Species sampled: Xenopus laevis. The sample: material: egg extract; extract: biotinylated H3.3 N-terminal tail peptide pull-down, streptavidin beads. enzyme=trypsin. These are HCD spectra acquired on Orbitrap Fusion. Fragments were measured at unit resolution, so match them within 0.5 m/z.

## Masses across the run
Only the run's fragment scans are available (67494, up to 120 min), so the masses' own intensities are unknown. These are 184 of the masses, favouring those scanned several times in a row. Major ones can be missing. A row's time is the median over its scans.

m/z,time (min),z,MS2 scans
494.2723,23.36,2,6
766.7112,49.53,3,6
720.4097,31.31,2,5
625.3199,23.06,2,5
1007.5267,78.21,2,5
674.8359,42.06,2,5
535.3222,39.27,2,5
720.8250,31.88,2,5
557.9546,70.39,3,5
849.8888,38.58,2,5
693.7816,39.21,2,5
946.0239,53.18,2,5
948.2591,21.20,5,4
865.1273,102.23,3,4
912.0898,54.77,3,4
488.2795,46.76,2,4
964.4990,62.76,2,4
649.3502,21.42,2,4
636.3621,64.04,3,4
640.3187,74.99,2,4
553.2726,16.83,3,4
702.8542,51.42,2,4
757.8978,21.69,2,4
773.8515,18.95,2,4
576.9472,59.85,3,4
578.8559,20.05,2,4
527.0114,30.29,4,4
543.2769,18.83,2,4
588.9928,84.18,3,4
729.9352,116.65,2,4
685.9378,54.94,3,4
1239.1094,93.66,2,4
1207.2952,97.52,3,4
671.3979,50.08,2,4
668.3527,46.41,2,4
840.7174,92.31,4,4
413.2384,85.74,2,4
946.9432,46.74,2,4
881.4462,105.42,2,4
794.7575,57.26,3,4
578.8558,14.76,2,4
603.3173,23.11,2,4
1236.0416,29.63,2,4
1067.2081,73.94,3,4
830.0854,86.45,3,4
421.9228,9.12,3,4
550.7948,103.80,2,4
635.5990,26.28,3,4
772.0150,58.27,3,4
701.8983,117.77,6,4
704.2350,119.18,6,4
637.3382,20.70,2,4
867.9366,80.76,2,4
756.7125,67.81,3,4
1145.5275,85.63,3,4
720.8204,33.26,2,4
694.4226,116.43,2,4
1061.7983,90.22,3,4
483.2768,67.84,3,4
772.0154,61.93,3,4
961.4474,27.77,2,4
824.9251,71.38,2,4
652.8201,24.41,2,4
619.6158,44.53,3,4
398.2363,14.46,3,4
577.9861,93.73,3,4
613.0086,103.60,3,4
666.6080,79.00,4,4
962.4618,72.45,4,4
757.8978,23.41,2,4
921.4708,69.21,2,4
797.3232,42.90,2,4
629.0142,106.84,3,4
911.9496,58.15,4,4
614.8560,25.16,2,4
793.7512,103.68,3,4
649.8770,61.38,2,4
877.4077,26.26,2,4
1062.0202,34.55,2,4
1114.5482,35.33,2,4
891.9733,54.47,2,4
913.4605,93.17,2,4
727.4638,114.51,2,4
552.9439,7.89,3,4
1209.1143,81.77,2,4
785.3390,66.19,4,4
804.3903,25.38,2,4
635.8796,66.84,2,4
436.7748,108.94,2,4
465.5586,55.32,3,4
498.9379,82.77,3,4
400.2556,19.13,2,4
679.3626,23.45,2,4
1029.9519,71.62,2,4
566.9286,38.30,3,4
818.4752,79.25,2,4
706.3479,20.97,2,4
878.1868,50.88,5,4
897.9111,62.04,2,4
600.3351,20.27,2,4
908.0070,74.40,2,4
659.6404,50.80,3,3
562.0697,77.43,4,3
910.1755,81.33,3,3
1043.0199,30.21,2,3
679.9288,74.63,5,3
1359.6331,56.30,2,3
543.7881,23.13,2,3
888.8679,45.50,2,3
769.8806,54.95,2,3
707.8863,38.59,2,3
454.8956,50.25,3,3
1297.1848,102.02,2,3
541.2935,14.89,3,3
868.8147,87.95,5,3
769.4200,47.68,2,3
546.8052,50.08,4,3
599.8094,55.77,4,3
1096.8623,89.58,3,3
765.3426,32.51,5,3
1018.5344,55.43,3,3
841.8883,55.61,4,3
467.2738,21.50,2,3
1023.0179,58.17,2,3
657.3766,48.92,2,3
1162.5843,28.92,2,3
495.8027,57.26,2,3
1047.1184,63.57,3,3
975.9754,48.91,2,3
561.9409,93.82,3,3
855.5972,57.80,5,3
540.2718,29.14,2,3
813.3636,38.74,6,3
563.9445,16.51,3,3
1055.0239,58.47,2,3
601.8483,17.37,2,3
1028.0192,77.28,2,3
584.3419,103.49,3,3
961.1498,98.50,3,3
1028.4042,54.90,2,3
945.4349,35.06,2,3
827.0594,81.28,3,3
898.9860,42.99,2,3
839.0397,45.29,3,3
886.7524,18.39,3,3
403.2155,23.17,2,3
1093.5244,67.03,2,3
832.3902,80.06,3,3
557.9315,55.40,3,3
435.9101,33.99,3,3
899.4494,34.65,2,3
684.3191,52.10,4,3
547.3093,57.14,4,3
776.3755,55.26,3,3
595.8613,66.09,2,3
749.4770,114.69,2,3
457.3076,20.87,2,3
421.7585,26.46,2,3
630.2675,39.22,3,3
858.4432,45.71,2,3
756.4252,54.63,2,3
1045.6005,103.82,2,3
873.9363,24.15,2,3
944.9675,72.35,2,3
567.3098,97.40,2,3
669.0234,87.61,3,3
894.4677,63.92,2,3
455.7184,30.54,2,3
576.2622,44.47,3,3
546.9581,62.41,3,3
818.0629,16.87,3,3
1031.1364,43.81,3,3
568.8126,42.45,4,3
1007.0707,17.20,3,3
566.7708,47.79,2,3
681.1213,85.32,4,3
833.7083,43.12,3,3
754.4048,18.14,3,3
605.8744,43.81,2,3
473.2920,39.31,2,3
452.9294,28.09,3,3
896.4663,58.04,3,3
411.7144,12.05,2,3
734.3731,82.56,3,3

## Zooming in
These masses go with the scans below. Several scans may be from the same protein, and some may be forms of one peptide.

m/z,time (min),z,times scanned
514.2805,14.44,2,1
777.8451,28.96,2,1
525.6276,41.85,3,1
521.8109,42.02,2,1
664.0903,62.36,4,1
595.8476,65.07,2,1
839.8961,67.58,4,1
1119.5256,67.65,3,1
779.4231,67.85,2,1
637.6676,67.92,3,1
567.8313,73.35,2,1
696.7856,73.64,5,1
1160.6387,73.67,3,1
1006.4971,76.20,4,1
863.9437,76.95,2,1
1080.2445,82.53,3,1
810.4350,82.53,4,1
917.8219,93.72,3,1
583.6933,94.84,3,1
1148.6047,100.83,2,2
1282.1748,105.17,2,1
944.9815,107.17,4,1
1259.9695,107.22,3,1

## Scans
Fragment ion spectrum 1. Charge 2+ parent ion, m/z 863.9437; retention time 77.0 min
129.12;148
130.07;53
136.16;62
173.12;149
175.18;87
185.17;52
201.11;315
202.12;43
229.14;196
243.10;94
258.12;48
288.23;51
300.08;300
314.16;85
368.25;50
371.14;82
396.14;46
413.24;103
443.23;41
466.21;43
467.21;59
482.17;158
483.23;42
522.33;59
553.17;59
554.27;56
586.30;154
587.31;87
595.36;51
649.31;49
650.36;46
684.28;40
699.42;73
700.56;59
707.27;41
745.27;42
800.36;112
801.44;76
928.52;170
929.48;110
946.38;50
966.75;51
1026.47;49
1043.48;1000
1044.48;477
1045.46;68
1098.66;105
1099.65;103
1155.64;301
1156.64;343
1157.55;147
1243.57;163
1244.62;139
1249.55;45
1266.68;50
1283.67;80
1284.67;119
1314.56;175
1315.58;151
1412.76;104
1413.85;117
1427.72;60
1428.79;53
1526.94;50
Sequence: NNALASLPPEMEALTR 0.99
Source protein: Leucine-rich repeat-containing protein 40 (lrrc40, Q6GPJ5)
Peaks accounted for: 175.18 [y1] | 201.11 [a2] | 229.14 [b2] | 258.12 [y2-H2O] | 300.08 [b3] | 371.14 [y3-H2O] | 396.14 [b4-NH3] | 413.24 [b4] | 443.23 [y4-NH3] | 466.21 [b5-H2O] | 467.21 [b5-NH3] | 522.33 [y9++] | 553.17 [b6-H2O] | 684.28 [b7] | 928.52 [y8-H2O] | 929.48 [y8-H2O isotope] | 946.38 [y8] | 1026.47 [y9-NH3] | 1043.48 [y9] | 1044.48 [y9 isotope] | 1156.64 [y10] | 1157.55 [y10 isotope] | 1243.57 [y11] | 1244.62 [y11 isotope] | 1249.55 [b12-H2O] | 1314.56 [y12] | 1315.58 [y12 isotope] | 1427.72 [y13] | 1428.79 [y13 isotope]

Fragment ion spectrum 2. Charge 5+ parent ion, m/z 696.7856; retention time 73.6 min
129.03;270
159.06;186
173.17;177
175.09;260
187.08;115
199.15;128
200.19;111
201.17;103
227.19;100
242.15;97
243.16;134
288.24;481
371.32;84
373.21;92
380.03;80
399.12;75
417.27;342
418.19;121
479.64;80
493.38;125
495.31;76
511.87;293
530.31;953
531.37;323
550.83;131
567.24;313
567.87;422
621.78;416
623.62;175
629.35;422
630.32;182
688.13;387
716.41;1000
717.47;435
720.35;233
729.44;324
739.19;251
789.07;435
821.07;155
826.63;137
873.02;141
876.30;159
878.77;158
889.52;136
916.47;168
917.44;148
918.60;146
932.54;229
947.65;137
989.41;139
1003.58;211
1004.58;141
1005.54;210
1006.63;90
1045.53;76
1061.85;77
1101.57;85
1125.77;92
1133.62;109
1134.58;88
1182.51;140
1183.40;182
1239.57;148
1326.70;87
Sequence: LKELHVGNNQIQTLGPEHLQNLSSLSVLELR 0.99
Source protein: Leucine-rich repeat-containing protein 40 (lrrc40, Q6GPJ5)
Peaks accounted for: 175.09 [y1] | 242.15 [b2] | 288.24 [y2] | 371.32 [b3] | 399.12 [y3-H2O] | 417.27 [y3] | 418.19 [y3 isotope] | 530.31 [y4] | 531.37 [y4 isotope] | 567.24 [b10++] | 629.35 [y5] | 630.32 [y5 isotope] | 688.13 [b12++] | 716.41 [y6] | 717.47 [y6 isotope] | 720.35 [b6] | 789.07 [b21+++] | 826.63 [b22+++] | 916.47 [y8] | 1003.58 [y9] | 1004.58 [y9 isotope] | 1005.54 [b9] | 1006.63 [b9 isotope] | 1045.53 [y19-NH3++] | 1061.85 [b19++] | 1125.77 [b20++] | 1133.62 [b10] | 1134.58 [b10 isotope] | 1182.51 [b21++] | 1239.57 [b22++]

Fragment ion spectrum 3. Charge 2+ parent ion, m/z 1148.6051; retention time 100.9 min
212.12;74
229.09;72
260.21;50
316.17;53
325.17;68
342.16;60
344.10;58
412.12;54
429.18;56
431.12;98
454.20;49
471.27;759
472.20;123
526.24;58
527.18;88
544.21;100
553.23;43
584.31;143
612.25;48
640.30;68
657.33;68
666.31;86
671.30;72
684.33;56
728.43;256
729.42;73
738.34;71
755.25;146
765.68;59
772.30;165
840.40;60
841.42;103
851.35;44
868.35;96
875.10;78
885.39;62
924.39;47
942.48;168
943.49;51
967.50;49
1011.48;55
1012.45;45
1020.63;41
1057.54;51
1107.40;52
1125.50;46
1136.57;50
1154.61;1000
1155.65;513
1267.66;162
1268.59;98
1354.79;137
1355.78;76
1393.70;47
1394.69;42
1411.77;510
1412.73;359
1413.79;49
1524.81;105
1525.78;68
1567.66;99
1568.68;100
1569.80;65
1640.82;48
Sequence: LDLSNNDIGSLPDTLGSLPNLK 0.99
Source protein: Leucine-rich repeat-containing protein 40 (lrrc40, Q6GPJ5)
Peaks accounted for: 229.09 [b2] | 260.21 [y2] | 325.17 [b3-NH3] | 342.16 [b3] | 429.18 [b4] | 454.20 [y4-NH3] | 471.27 [y4] | 472.20 [y4 isotope] | 526.24 [b5-NH3] | 584.31 [y5] | 640.30 [b6-NH3] | 657.33 [b6] | 671.30 [y6] | 728.43 [y7] | 729.42 [y7 isotope] | 755.25 [b7-NH3] | 772.30 [b7] | 841.42 [y8] | 868.35 [b8-NH3] | 885.39 [b8] | 924.39 [b9-H2O] | 942.48 [y9 or b9] | 1011.48 [b10-H2O] | 1057.54 [y10] | 1125.50 [b11-NH3] | 1136.57 [y11-H2O] | 1154.61 [y11] | 1155.65 [y11 isotope] | 1267.66 [y12] | 1268.59 [y12 isotope] | 1354.79 [y13] | 1355.78 [y13 isotope] | 1393.70 [y14-H2O] | 1411.77 [y14] | 1412.73 [y14 isotope] | 1524.81 [y15] | 1525.78 [y15 isotope]

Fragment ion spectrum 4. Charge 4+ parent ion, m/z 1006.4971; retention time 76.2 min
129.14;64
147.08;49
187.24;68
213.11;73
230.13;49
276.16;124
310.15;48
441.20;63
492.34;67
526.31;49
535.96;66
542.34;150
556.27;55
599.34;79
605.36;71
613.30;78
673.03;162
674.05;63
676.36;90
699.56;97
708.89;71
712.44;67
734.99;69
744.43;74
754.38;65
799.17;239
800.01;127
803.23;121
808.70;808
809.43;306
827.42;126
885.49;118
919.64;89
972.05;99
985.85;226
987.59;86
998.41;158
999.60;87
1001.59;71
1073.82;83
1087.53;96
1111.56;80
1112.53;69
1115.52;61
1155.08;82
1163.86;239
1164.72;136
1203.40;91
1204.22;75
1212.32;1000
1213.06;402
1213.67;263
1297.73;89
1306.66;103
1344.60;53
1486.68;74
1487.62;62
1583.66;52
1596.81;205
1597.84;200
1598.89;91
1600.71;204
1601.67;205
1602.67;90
Sequence: GRVQTPDMTTQEAANPPDTAMTLPSDSVINAHAIMTLK 0.90
Source protein: Leucine-rich repeat-containing protein 40 (lrrc40, Q6GPJ5)
Peaks accounted for: 129.14 [y1-H2O] | 147.08 [y1] | 441.20 [b4] | 492.34 [y4] | 542.34 [b5] | 556.27 [y10++] | 605.36 [y5] | 673.03 [b12++] | 676.36 [y6] | 754.38 [b7] | 799.17 [y15++] | 808.70 [y23+++] | 885.49 [b8] | 1087.53 [b10] | 1111.56 [y10] | 1112.53 [y10 isotope] | 1115.52 [y21++] | 1155.08 [y22-NH3++ or y22-H2O++] | 1163.86 [y22++] | 1212.32 [y23++] | 1297.73 [y12] | 1344.60 [b12] | 1486.68 [b14] | 1487.62 [b14 isotope] | 1583.66 [b15-NH3] | 1596.81 [y15] | 1597.84 [y15 isotope] | 1600.71 [b15] | 1601.67 [b15 isotope]

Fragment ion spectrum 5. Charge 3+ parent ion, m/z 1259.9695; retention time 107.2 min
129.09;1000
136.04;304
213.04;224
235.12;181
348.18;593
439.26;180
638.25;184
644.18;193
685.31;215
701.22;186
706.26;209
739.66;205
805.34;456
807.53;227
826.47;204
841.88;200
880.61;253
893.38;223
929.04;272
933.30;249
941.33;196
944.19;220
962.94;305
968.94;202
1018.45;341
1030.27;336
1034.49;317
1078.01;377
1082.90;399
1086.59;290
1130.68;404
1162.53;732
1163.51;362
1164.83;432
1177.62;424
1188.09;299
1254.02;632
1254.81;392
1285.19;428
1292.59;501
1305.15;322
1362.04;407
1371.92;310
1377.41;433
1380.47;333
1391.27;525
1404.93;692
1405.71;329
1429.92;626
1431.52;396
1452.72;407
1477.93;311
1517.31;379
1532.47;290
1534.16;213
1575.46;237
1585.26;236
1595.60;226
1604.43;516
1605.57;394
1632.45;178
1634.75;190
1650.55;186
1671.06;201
Sequence: SFLLQHNQLEELPDSIGHLSILEELDVSNNCLR at M+2 0.40; SFLLQHNQLEELPDSIGHLSILEELDVSN[Deamidated]NCLR at M+1 0.25; SFLLQHNQLEELPDSIGHLSILEELDVSNN[Deamidated]CLR at M+1 0.20
The 1 Da shift has two readings: isotope or deamidation.
Source protein: Leucine-rich repeat-containing protein 40 (lrrc40, Q6GPJ5)
Peaks accounted for (first sequence): 235.12 [b2] | 348.18 [b3] | 638.25 [y17+++] | 706.26 [y6] | 805.34 [y7] | 933.30 [b16++] | 1030.27 [b18++] | 1086.59 [b19++] | 1162.53 [y10] | 1163.51 [y10 isotope] | 1177.62 [b21-H2O++] | 1404.93 [y25++] | 1452.72 [b12] | 1585.26 [y28-H2O++]

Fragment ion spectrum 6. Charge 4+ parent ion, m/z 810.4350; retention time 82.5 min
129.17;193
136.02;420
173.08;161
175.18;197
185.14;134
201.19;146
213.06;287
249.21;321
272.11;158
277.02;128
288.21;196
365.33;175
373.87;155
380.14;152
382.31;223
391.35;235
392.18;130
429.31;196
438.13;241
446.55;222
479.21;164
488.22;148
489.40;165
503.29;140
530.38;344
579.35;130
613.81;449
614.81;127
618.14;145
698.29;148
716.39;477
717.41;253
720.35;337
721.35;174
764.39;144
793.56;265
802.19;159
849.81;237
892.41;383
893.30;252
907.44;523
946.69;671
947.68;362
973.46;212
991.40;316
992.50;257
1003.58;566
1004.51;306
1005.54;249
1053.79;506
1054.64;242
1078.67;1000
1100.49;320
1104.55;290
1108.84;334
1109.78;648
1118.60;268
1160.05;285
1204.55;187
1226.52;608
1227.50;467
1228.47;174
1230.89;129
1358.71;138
Against scan 2, the neutral mass is about 241.18 Da lighter. The peaks in common include scan 2's y1, y2, y4, y6 and y9. Moved by the same mass, divided by the ion's charge: scan 2's b6 to 479.21 (b4 here), b9 to 764.39 (b7 here), b10 to 892.41 (b8 here), b22++ to 1118.60 (b20++ here).
Sequence: ELHVGNNQIQTLGPEHLQNLSSLSVLELR 0.99
Source protein: Leucine-rich repeat-containing protein 40 (lrrc40, Q6GPJ5)
Peaks accounted for: 175.18 [y1] | 288.21 [y2] | 380.14 [b3] | 479.21 [b4] | 503.29 [b9++] | 530.38 [y4] | 618.14 [b11++] | 716.39 [y6] | 717.41 [y6 isotope] | 764.39 [b7] | 892.41 [b8] | 893.30 [b8 isotope] | 946.69 [y17++] | 1003.58 [y9] | 1004.51 [y9 isotope] | 1053.79 [y19++] | 1109.78 [b20-H2O++] | 1118.60 [b20++] | 1230.89 [y11] | 1358.71 [y12]

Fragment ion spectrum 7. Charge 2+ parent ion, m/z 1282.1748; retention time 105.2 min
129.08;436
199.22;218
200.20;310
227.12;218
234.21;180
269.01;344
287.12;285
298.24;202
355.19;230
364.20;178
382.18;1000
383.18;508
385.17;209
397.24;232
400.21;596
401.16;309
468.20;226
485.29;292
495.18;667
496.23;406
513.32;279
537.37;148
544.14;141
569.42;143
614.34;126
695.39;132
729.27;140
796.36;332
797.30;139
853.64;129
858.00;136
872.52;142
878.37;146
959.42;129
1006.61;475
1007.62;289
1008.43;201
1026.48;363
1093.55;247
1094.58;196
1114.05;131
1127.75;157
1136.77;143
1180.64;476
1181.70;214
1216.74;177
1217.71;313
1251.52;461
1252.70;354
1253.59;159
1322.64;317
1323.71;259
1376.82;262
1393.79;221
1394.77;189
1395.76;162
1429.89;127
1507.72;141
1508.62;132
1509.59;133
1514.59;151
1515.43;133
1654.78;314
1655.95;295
Sequence: QASLIPEAVFNAAASSPITTVNFSK 0.99
Source protein: Leucine-rich repeat-containing protein 40 (lrrc40, Q6GPJ5)
Peaks accounted for: 129.08 [y1-H2O] | 200.20 [b2] | 234.21 [y2] | 269.01 [b3-H2O] | 287.12 [b3] | 364.20 [y3-NH3] | 382.18 [b4-H2O] | 400.21 [b4] | 485.29 [a5] | 495.18 [y4] | 513.32 [b5] | 695.39 [y6] | 796.36 [y7] | 797.30 [y7 isotope] | 1006.61 [y9] | 1007.62 [y9 isotope] | 1026.48 [y20++] | 1093.55 [y10] | 1094.58 [y10 isotope] | 1180.64 [y11] | 1181.70 [y11 isotope] | 1251.52 [y12] | 1252.70 [y12 isotope] | 1322.64 [y13] | 1323.71 [y13 isotope] | 1393.79 [y14] | 1394.77 [y14 isotope] | 1507.72 [y15] | 1508.62 [y15 isotope] | 1654.78 [y16] | 1655.95 [y16 isotope]

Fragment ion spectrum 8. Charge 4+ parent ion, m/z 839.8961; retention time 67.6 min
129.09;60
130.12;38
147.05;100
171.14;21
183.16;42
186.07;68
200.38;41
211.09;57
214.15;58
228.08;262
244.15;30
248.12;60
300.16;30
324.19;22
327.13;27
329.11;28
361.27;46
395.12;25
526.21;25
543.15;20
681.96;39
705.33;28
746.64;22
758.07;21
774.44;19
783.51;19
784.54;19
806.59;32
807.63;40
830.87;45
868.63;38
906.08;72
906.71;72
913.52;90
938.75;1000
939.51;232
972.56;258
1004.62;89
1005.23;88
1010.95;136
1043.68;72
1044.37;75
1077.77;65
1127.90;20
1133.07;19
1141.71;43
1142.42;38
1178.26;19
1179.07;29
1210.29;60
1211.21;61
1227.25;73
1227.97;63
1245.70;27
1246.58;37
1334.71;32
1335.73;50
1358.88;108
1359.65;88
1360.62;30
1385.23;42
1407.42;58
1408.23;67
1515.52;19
Sequence: INVDTPPEAHQNVDFGGSDRWWEQTDLTK at M+1 0.90
Source protein: Leucine-rich repeat-containing protein 40 (lrrc40, Q6GPJ5)
Peaks accounted for: 129.09 [y1-H2O] | 147.05 [y1] | 211.09 [b2-NH3] | 228.08 [b2] | 248.12 [y2] | 327.13 [b3] | 361.27 [y3] | 526.21 [b5-NH3] | 543.15 [b5] | 681.96 [y10++] | 705.33 [y6] | 913.52 [y15++] | 938.75 [y24+++] | 972.56 [y25+++] | 1004.62 [y26-H2O+++] | 1077.77 [y18++] | 1141.71 [y19++] | 1210.29 [y20++] | 1245.70 [y21++] | 1358.88 [y23++] | 1407.42 [y24++]

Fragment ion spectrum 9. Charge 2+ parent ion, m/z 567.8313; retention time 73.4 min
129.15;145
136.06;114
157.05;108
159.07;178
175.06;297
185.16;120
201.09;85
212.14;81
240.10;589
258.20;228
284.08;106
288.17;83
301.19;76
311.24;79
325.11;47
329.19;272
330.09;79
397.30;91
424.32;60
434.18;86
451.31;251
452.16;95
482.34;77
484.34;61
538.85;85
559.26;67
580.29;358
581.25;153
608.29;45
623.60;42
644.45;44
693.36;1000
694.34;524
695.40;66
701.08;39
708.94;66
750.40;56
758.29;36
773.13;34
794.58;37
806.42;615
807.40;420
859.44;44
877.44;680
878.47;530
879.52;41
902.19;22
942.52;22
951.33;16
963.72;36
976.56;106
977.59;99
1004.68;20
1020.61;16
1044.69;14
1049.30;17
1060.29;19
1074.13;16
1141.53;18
Sequence: GTVAILEYLR 0.99
Source protein: Leucine-rich repeat-containing protein 40 (lrrc40, Q6GPJ5)
Peaks accounted for: 136.06 [imm(Y)] | 157.05 [y1-H2O] | 159.07 [b2] | 175.06 [y1] | 240.10 [b3-H2O] | 258.20 [b3] | 288.17 [y2] | 301.19 [a4] | 311.24 [b4-H2O] | 329.19 [b4] | 424.32 [b5-H2O] | 434.18 [y3-NH3] | 451.31 [y3] | 452.16 [y3 isotope] | 580.29 [y4] | 581.25 [y4 isotope] | 693.36 [y5] | 694.34 [y5 isotope] | 806.42 [y6] | 859.44 [y7-H2O] | 877.44 [y7] | 942.52 [b9-H2O] | 976.56 [y8]

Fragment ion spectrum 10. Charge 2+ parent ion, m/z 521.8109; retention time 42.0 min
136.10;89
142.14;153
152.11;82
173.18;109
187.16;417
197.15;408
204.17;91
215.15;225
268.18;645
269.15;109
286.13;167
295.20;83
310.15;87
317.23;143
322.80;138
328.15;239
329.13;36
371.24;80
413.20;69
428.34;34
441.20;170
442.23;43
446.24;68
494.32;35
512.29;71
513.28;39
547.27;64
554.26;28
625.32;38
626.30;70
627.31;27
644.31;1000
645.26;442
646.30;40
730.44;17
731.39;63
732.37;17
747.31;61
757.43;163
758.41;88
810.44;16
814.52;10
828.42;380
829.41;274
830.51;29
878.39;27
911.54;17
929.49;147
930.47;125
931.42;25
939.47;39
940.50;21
Sequence: LTALPTEIGK 0.99
Source protein: Leucine-rich repeat-containing protein 40 (lrrc40, Q6GPJ5)
Peaks accounted for: 187.16 [a2] | 197.15 [b2-H2O] | 204.17 [y2] | 215.15 [b2] | 268.18 [b3-H2O] | 286.13 [b3] | 317.23 [y3] | 322.80 [y6++] | 371.24 [a4] | 428.34 [y4-H2O] | 446.24 [y4] | 547.27 [y5] | 626.30 [y6-H2O] | 644.31 [y6] | 645.26 [y6 isotope] | 757.43 [y7] | 758.41 [y7 isotope] | 810.44 [y8-H2O] | 828.42 [y8] | 878.39 [b9-H2O] | 911.54 [y9-H2O] | 929.49 [y9]

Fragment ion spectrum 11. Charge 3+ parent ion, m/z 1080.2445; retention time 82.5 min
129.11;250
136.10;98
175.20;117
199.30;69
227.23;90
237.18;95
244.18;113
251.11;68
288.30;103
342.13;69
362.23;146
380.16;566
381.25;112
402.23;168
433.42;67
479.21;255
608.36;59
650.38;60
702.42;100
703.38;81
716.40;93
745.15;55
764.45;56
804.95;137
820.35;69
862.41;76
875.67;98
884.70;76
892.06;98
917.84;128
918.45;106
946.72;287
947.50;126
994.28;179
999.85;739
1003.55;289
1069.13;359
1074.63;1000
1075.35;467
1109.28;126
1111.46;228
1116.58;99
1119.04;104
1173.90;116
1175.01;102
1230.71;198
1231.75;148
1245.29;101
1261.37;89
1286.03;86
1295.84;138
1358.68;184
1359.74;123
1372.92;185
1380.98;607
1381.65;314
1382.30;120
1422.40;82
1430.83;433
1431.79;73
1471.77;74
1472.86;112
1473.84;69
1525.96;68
Same neutral mass as scan 6, at another charge and at about the same time. The peaks in common include that scan's b20++, y1, y2, y6, y9, y11, y12 and y17++.
Sequence: ELHVGNNQIQTLGPEHLQNLSSLSVLELR 0.99
Source protein: Leucine-rich repeat-containing protein 40 (lrrc40, Q6GPJ5)
Peaks accounted for: 175.20 [y1] | 288.30 [y2] | 362.23 [b3-H2O] | 380.16 [b3] | 381.25 [b3 isotope] | 479.21 [b4] | 650.38 [b6] | 716.40 [y6] | 764.45 [b7] | 804.95 [y14++] | 884.70 [b16++] | 917.84 [y16++] | 946.72 [y17++] | 999.85 [y27+++] | 1003.55 [y9] | 1074.63 [parent-H2O+++] | 1116.58 [y10] | 1119.04 [b20++] | 1230.71 [y11] | 1231.75 [y11 isotope] | 1358.68 [y12] | 1359.74 [y12 isotope] | 1380.98 [y25++] | 1471.77 [y13]

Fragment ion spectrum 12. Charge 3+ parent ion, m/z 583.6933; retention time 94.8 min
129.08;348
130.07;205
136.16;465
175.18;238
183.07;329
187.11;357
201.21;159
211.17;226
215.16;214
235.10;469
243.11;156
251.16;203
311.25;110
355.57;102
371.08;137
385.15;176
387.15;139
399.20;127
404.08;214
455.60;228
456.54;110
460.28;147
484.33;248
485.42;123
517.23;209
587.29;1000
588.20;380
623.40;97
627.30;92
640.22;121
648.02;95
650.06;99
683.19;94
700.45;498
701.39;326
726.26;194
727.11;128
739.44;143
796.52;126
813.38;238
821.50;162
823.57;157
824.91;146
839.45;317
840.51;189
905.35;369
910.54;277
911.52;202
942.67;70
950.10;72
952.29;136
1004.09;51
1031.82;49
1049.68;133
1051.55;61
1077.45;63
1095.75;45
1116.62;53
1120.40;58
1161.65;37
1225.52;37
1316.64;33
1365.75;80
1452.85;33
Sequence: ELLKELLPLIGQNLR 0.99
Source protein: Protein HIRA (hira, Q8QFR2)
Peaks accounted for: 175.18 [y1] | 215.16 [a2] | 243.11 [b2] | 385.15 [y3-NH3] | 455.60 [y8++] | 484.33 [b4] | 587.29 [y5] | 588.20 [y5 isotope] | 700.45 [y6] | 726.26 [b6] | 813.38 [y7] | 821.50 [b7-H2O] | 839.45 [b7] | 840.51 [b7 isotope] | 910.54 [y8] | 911.52 [y8 isotope] | 1031.82 [b9-H2O] | 1049.68 [b9]

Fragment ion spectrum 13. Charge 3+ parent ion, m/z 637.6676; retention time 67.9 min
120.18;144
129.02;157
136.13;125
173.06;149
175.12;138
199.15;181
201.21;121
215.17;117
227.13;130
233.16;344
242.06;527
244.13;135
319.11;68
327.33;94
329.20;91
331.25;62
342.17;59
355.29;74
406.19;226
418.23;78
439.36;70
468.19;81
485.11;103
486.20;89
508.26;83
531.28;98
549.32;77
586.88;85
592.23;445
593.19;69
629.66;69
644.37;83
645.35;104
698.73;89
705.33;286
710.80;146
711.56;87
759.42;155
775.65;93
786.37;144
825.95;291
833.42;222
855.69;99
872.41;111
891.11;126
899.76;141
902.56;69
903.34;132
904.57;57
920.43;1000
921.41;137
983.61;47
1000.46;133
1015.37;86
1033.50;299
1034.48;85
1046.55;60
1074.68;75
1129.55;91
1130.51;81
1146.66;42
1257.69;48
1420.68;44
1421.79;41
Sequence: LFTEYQEQLDILRDK 0.99
Source protein: Protein HIRA (hira, Q8QFR2)
Peaks accounted for: 120.18 [imm(F)] | 129.02 [y1-H2O] | 136.13 [imm(Y)] | 233.16 [a2] | 418.23 [y3] | 531.28 [y4] | 629.66 [y10++] | 644.37 [y5] | 710.80 [y11++] | 759.42 [y6] | 775.65 [y12++] | 872.41 [y7] | 899.76 [y14++] | 983.61 [y8-NH3] | 1000.46 [y8] | 1129.55 [y9] | 1130.51 [y9 isotope] | 1257.69 [y10] | 1420.68 [y11] | 1421.79 [y11 isotope]

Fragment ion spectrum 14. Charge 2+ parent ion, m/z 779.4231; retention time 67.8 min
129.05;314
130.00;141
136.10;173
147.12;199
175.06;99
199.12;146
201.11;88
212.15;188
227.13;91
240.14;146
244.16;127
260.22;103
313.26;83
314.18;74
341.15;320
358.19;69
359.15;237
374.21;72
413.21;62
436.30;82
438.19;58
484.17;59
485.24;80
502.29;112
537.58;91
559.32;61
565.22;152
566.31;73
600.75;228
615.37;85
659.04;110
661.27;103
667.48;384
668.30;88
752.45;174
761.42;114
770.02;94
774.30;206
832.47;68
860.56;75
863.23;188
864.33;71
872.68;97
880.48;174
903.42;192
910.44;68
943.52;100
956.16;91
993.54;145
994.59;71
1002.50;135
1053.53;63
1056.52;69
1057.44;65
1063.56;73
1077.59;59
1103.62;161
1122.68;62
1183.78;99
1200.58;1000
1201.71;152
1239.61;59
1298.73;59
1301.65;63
Sequence: [Gln->pyro-Glu]-QLPNELQHLQNLK 0.99
Source protein: Leucine-rich repeat-containing protein 40 (lrrc40, Q6GPJ5)
Peaks accounted for: 129.05 [y1-H2O] | 147.12 [y1] | 260.22 [y2] | 374.21 [y3] | 436.30 [b4] | 485.24 [y4-NH3] | 502.29 [y4] | 565.22 [b5] | 566.31 [b5 isotope] | 615.37 [y5] | 661.27 [b6-NH3] | 667.48 [y11++] | 752.45 [y6] | 880.48 [y7] | 943.52 [b8] | 993.54 [y8] | 994.59 [y8 isotope] | 1056.52 [b9] | 1122.68 [y9] | 1298.73 [b11]

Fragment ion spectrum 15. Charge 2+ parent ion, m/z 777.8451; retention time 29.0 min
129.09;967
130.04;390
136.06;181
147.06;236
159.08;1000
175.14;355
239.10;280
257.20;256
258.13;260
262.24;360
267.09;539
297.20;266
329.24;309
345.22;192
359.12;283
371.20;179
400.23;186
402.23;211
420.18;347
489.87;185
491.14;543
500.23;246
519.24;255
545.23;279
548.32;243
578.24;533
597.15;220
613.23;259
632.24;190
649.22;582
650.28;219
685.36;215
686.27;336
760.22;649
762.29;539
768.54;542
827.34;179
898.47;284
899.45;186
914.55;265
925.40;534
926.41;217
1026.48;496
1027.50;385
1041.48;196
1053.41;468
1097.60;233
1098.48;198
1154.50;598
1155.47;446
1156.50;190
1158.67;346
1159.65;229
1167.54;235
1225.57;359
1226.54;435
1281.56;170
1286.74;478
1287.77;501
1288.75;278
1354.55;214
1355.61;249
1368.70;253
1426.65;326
Sequence: WSNNGAYLASGGDDK 0.99
Source protein: Protein HIRA (hira, Q8QFR2)
Peaks accounted for: 129.09 [y1-H2O] | 136.06 [imm(Y)] | 147.06 [y1] | 262.24 [y2] | 359.12 [y3-H2O] | 371.20 [b3-NH3] | 489.87 [y10-H2O++] | 491.14 [y5] | 578.24 [y6] | 613.23 [b6-NH3] | 632.24 [y7-NH3 or y13-H2O++] | 649.22 [y7] | 650.28 [y7 isotope] | 762.29 [y8] | 768.54 [parent-H2O++] | 925.40 [y9] | 926.41 [y9 isotope] | 1053.41 [y11] | 1167.54 [y12] | 1281.56 [y13] | 1368.70 [y14]

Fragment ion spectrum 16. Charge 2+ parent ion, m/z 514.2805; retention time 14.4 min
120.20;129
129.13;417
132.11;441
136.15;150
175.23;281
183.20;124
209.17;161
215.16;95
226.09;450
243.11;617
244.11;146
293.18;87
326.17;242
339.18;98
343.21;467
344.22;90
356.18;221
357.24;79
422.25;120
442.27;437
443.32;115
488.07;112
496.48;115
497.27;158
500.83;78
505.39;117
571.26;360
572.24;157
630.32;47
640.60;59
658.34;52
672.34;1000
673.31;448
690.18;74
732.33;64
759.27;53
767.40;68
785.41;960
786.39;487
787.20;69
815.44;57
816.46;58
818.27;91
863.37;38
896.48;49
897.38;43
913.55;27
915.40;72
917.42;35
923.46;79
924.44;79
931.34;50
Sequence: NQLTEVPAR 0.99
Source protein: Leucine-rich repeat-containing protein 40 (lrrc40, Q6GPJ5)
Peaks accounted for: 175.23 [y1] | 215.16 [a2] | 226.09 [b2-NH3] | 243.11 [b2] | 326.17 [y3-NH3] | 339.18 [b3-NH3] | 343.21 [y3] | 356.18 [b3] | 442.27 [y4] | 443.32 [y4 isotope] | 505.39 [parent-H2O++] | 571.26 [y5] | 572.24 [y5 isotope] | 672.34 [y6] | 673.31 [y6 isotope] | 767.40 [y7-H2O] | 785.41 [y7] | 786.39 [y7 isotope] | 896.48 [y8-NH3] | 913.55 [y8]

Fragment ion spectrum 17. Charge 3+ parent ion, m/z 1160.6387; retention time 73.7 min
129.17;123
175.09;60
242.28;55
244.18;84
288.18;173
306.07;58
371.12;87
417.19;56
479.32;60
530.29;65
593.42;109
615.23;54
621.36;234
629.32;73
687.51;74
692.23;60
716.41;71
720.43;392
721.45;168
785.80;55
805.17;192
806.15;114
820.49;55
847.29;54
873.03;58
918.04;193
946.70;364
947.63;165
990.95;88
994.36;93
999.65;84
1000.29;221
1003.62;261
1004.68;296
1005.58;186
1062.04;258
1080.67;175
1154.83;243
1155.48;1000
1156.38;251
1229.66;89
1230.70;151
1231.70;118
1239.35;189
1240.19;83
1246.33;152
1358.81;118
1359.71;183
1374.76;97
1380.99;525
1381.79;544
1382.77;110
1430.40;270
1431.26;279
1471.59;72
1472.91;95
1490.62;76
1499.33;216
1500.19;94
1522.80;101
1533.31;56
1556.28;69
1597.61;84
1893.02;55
The same neutral mass as scan 2, in a different charge state and at about the same time. Recurring here: scan 2's b22++, y1, y2, y3, y4, y5, y6 and y9.
Sequence: LKELHVGNNQIQTLGPEHLQNLSSLSVLELR 0.99
Source protein: Leucine-rich repeat-containing protein 40 (lrrc40, Q6GPJ5)
Peaks accounted for: 175.09 [y1] | 242.28 [b2] | 288.18 [y2] | 371.12 [b3] | 417.19 [y3] | 530.29 [y4] | 593.42 [a5] | 621.36 [b5] | 629.32 [y5] | 716.41 [y6] | 720.43 [b6] | 721.45 [b6 isotope] | 805.17 [y14++] | 918.04 [y16++] | 946.70 [y17++] | 999.65 [y27+++] | 1003.62 [y9] | 1062.04 [b19++] | 1154.83 [parent-H2O+++] | 1230.70 [y11] | 1231.70 [y11 isotope] | 1239.35 [b22++] | 1358.81 [y12] | 1374.76 [b12] | 1380.99 [y25++] | 1430.40 [y26++]

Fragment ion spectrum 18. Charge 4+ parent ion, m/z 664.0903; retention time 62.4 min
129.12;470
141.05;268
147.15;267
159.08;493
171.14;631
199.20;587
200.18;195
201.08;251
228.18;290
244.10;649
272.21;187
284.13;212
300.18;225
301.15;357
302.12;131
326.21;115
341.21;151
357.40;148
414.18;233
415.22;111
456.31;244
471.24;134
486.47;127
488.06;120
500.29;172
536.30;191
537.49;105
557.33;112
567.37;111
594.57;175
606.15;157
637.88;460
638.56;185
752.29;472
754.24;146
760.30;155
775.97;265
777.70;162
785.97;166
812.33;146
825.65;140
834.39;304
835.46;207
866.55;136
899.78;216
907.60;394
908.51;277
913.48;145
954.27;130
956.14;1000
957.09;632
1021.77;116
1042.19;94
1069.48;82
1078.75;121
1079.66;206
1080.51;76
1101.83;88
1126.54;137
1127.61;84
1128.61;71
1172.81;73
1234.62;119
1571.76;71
Sequence: VVIWNMPPMLKEEDEKNENIPK 0.99
Source protein: Protein HIRA (hira, Q8QFR2)
Peaks accounted for: 129.12 [y1-H2O] | 147.15 [y1] | 159.08 [imm(W)] | 171.14 [a2] | 199.20 [b2] | 244.10 [y2] | 284.13 [a3] | 301.15 [y5++] | 357.40 [y3] | 471.24 [y4] | 486.47 [y8++] | 637.88 [y16+++] | 907.60 [y15++] | 956.14 [y16++] | 1021.77 [y17++] | 1069.48 [y9-NH3 or y18-H2O++] | 1078.75 [y18++]

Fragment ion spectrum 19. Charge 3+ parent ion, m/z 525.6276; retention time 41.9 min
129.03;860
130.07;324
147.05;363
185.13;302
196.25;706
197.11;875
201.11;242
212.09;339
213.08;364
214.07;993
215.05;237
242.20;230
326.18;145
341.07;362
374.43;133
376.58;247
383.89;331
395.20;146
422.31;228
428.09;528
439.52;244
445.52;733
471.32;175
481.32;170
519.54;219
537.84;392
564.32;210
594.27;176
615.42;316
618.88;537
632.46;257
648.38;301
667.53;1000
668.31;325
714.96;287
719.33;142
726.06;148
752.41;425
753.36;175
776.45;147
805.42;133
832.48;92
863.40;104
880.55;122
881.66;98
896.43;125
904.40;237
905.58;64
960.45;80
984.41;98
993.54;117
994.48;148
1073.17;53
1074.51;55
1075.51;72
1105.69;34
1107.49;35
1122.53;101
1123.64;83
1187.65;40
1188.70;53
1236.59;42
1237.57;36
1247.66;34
Compared with scan 14, this peptide measures about 17.03 Da heavier. Recurring here: that scan's y1, y3, y5, y6, y7, y8, y9 and y11++. Shifted by that mass: that scan's b8 to 960.45.
Sequence: QLPNELQHLQNLK 0.99
Source protein: Leucine-rich repeat-containing protein 40 (lrrc40, Q6GPJ5)
Peaks accounted for: 129.03 [y1-H2O] | 147.05 [y1] | 214.07 [a2] | 242.20 [b2 or y2-H2O] | 374.43 [y3] | 376.58 [y6++] | 445.52 [y11+++] | 564.32 [b5-H2O] | 615.42 [y5] | 618.88 [y10++] | 667.53 [y11++] | 714.96 [b12++ or y12-H2O++] | 752.41 [y6] | 753.36 [y6 isotope] | 805.42 [b7-H2O] | 880.55 [y7] | 960.45 [b8] | 993.54 [y8] | 1105.69 [y9-NH3] | 1122.53 [y9] | 1123.64 [y9 isotope] | 1236.59 [y10] | 1237.57 [y10 isotope]

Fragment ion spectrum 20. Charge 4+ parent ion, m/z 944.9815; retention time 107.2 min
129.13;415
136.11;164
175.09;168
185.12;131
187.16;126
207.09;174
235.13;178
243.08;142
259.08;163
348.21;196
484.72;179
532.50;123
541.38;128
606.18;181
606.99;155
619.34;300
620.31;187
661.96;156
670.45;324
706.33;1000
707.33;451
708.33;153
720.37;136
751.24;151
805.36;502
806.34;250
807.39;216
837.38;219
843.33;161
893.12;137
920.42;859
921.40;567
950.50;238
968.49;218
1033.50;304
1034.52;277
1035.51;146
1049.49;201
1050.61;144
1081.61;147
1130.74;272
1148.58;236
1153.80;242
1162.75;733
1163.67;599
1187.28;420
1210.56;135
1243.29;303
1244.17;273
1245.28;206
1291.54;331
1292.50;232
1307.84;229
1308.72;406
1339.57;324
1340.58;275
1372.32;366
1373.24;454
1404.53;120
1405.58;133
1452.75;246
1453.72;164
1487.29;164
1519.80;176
Sequence: SFLLQHNQLEELPDSIGHLSILEELDVSNNCLR at M+1 0.98
Source protein: Leucine-rich repeat-containing protein 40 (lrrc40, Q6GPJ5)
Peaks accounted for: 175.09 [y1] | 207.09 [a2] | 235.13 [b2] | 348.21 [b3] | 484.72 [b8++] | 541.38 [b9++] | 619.34 [y5] | 670.45 [b11++] | 706.33 [y6] | 707.33 [y6 isotope] | 805.36 [y7] | 806.34 [y7 isotope] | 920.42 [y8] | 921.40 [y8 isotope] | 950.50 [b8-H2O] | 968.49 [b8] | 1033.50 [y9] | 1081.61 [b9] | 1153.80 [y21-H2O++] | 1162.75 [y21++] | 1210.56 [b10] | 1243.29 [b22++] | 1291.54 [y11] | 1292.50 [y11 isotope] | 1307.84 [b23++] | 1339.57 [b11] | 1340.58 [b11 isotope] | 1372.32 [b24++] | 1404.53 [y12 or y25++] | 1452.75 [b12] | 1453.72 [b12 isotope]

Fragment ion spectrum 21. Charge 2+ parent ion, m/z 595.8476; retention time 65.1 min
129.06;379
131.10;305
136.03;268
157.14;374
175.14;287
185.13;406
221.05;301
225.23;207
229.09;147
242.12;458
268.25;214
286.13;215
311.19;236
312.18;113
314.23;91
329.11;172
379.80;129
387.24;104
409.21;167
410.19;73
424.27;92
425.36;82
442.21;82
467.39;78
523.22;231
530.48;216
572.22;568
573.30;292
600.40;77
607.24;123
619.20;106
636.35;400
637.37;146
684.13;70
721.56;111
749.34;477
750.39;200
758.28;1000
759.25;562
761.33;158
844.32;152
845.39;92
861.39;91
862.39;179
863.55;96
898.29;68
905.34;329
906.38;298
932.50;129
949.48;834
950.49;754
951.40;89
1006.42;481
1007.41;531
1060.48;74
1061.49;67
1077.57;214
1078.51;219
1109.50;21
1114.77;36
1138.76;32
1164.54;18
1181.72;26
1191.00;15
Sequence: LQSIILSFNR 0.99
Source protein: Leucine-rich repeat-containing protein 40 (lrrc40, Q6GPJ5)
Peaks accounted for: 157.14 [y1-H2O] | 175.14 [y1] | 225.23 [b2-NH3] | 242.12 [b2] | 311.19 [b3-H2O] | 329.11 [b3] | 424.27 [b4-H2O] | 442.21 [b4] | 523.22 [y4] | 636.35 [y5] | 637.37 [y5 isotope] | 749.34 [y6] | 750.39 [y6 isotope] | 862.39 [y7] | 863.55 [y7 isotope] | 932.50 [y8-NH3] | 949.48 [y8] | 1060.48 [y9-NH3] | 1077.57 [y9]

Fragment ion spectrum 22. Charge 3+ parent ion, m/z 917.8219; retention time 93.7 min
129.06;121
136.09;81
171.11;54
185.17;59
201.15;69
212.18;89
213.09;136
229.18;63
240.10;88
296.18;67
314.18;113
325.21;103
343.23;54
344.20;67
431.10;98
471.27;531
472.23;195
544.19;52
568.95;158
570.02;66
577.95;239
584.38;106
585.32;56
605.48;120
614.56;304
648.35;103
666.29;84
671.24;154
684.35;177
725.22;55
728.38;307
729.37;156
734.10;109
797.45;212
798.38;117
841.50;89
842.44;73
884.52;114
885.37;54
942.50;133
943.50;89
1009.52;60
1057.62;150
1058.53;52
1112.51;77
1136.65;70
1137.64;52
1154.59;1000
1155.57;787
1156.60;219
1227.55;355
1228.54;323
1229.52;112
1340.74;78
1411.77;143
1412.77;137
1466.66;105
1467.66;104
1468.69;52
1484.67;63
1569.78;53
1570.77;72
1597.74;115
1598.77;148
Compared with scan 3, this peptide measures about 455.25 Da heavier. Shared peaks include that scan's y4, y5, y7, y8, y10, y11 and y14. Moved by the same mass: that scan's b2 to 684.35 (b6 here), b3 to 797.45 (b7 here), b4 to 884.52 (b8 here), b6 to 1112.51 (b10 here), b7 to 1227.55 (b11 here).
Sequence: GLERLDLSNNDIGSLPDTLGSLPNLK 0.99
Source protein: Leucine-rich repeat-containing protein 40 (lrrc40, Q6GPJ5)
Peaks accounted for: 129.06 [y1-H2O] | 171.11 [b2] | 471.27 [y4] | 472.23 [y4 isotope] | 577.95 [y11++] | 584.38 [y5] | 614.56 [b11++] | 666.29 [b6-H2O] | 671.24 [y6 or b12++] | 684.35 [b6] | 728.38 [y7] | 729.37 [y7 isotope] | 734.10 [b14-H2O++] | 797.45 [b7] | 798.38 [b7 isotope] | 841.50 [y8] | 884.52 [b8] | 885.37 [b8 isotope] | 942.50 [y9] | 943.50 [y9 isotope] | 1057.62 [y10] | 1058.53 [y10 isotope] | 1112.51 [b10] | 1136.65 [y11-H2O] | 1154.59 [y11] | 1155.57 [y11 isotope] | 1227.55 [b11] | 1228.54 [b11 isotope] | 1340.74 [b12] | 1411.77 [y14] | 1412.77 [y14 isotope] | 1466.66 [b14-H2O] | 1467.66 [b14-H2O isotope] | 1484.67 [b14] | 1569.78 [a15] | 1597.74 [b15]

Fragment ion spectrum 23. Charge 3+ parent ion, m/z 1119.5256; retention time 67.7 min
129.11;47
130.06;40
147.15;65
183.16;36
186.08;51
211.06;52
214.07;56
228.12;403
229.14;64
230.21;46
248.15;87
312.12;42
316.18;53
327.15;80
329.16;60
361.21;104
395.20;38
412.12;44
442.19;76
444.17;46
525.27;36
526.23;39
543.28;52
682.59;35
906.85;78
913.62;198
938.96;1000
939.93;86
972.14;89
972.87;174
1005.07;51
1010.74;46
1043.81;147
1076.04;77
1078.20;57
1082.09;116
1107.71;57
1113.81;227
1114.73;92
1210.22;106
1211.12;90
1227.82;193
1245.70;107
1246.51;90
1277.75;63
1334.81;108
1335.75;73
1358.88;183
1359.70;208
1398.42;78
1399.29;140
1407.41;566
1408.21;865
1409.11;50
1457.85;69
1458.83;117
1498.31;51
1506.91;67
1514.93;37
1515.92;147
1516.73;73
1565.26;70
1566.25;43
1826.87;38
Sequence: INVDTPPEAHQNVDFGGSDRWWEQTDLTK at M+1 0.80
Source protein: Leucine-rich repeat-containing protein 40 (lrrc40, Q6GPJ5), if the peptide is right
Peaks accounted for: 129.11 [y1-H2O] | 147.15 [y1] | 211.06 [b2-NH3] | 228.12 [b2] | 248.15 [y2] | 327.15 [b3] | 361.21 [y3] | 442.19 [b4] | 525.27 [b5-H2O] | 526.23 [b5-NH3] | 543.28 [b5] | 913.62 [y15++] | 972.14 [y25+++] | 1010.74 [y26+++] | 1043.81 [y27+++] | 1210.22 [y20++] | 1245.70 [y21++] | 1358.88 [y23++] | 1407.41 [y24++] | 1457.85 [y25++] | 1498.31 [b26++]

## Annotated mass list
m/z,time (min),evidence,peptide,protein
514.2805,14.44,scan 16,NQLTEVPAR,lrrc40
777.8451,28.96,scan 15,WSNNGAYLASGGDDK,hira
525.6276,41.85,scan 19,QLPNELQHLQNLK,lrrc40
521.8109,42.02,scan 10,LTALPTEIGK,lrrc40
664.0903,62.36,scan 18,VVIWNMPPMLKEEDEKNENIPK,hira
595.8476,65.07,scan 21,LQSIILSFNR,lrrc40
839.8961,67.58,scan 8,INVDTPPEAHQNVDFGGSDRWWEQTDLTK at M+1,lrrc40
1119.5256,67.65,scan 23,INVDTPPEAHQNVDFGGSDRWWEQTDLTK at M+1 (uncertain),"lrrc40, if the peptide is right"
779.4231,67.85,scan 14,[Gln->pyro-Glu]-QLPNELQHLQNLK,lrrc40
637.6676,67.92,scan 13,LFTEYQEQLDILRDK,hira
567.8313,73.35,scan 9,GTVAILEYLR,lrrc40
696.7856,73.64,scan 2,LKELHVGNNQIQTLGPEHLQNLSSLSVLELR,lrrc40
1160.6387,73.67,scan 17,LKELHVGNNQIQTLGPEHLQNLSSLSVLELR,lrrc40
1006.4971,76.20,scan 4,GRVQTPDMTTQEAANPPDTAMTLPSDSVINAHAIMTLK,lrrc40
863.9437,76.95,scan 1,NNALASLPPEMEALTR,lrrc40
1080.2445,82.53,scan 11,ELHVGNNQIQTLGPEHLQNLSSLSVLELR,lrrc40
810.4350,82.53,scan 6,ELHVGNNQIQTLGPEHLQNLSSLSVLELR,lrrc40
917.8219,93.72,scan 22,GLERLDLSNNDIGSLPDTLGSLPNLK,lrrc40
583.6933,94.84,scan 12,ELLKELLPLIGQNLR,hira
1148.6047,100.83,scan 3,LDLSNNDIGSLPDTLGSLPNLK,lrrc40
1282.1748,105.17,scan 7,QASLIPEAVFNAAASSPITTVNFSK,lrrc40
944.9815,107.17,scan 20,SFLLQHNQLEELPDSIGHLSILEELDVSNNCLR at M+1,lrrc40
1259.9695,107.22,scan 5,SFLLQHNQLEELPDSIGHLSILEELDVSNNCLR at M+2 (uncertain),lrrc40

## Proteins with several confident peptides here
- Scans 1, 2, 3, 4, 5, 6, 7, 8, 9, 10, 11, 14, 16, 17, 19, 20, 21 and 22: 14 peptides of Leucine-rich repeat-containing protein 40 (lrrc40, Q6GPJ5). These scans cover residues 58-86, 142-187, 209-218, 267-297, 313-338, 368-405, 413-446, 484-509 and 591-600 of its 605 residues. Scan 23 may belong here too.
- Scans 12, 13, 15 and 18: 4 peptides of Protein HIRA (hira, Q8QFR2). These scans cover residues 40-61, 78-92, 981-995 and 999-1013 of its 1013 residues.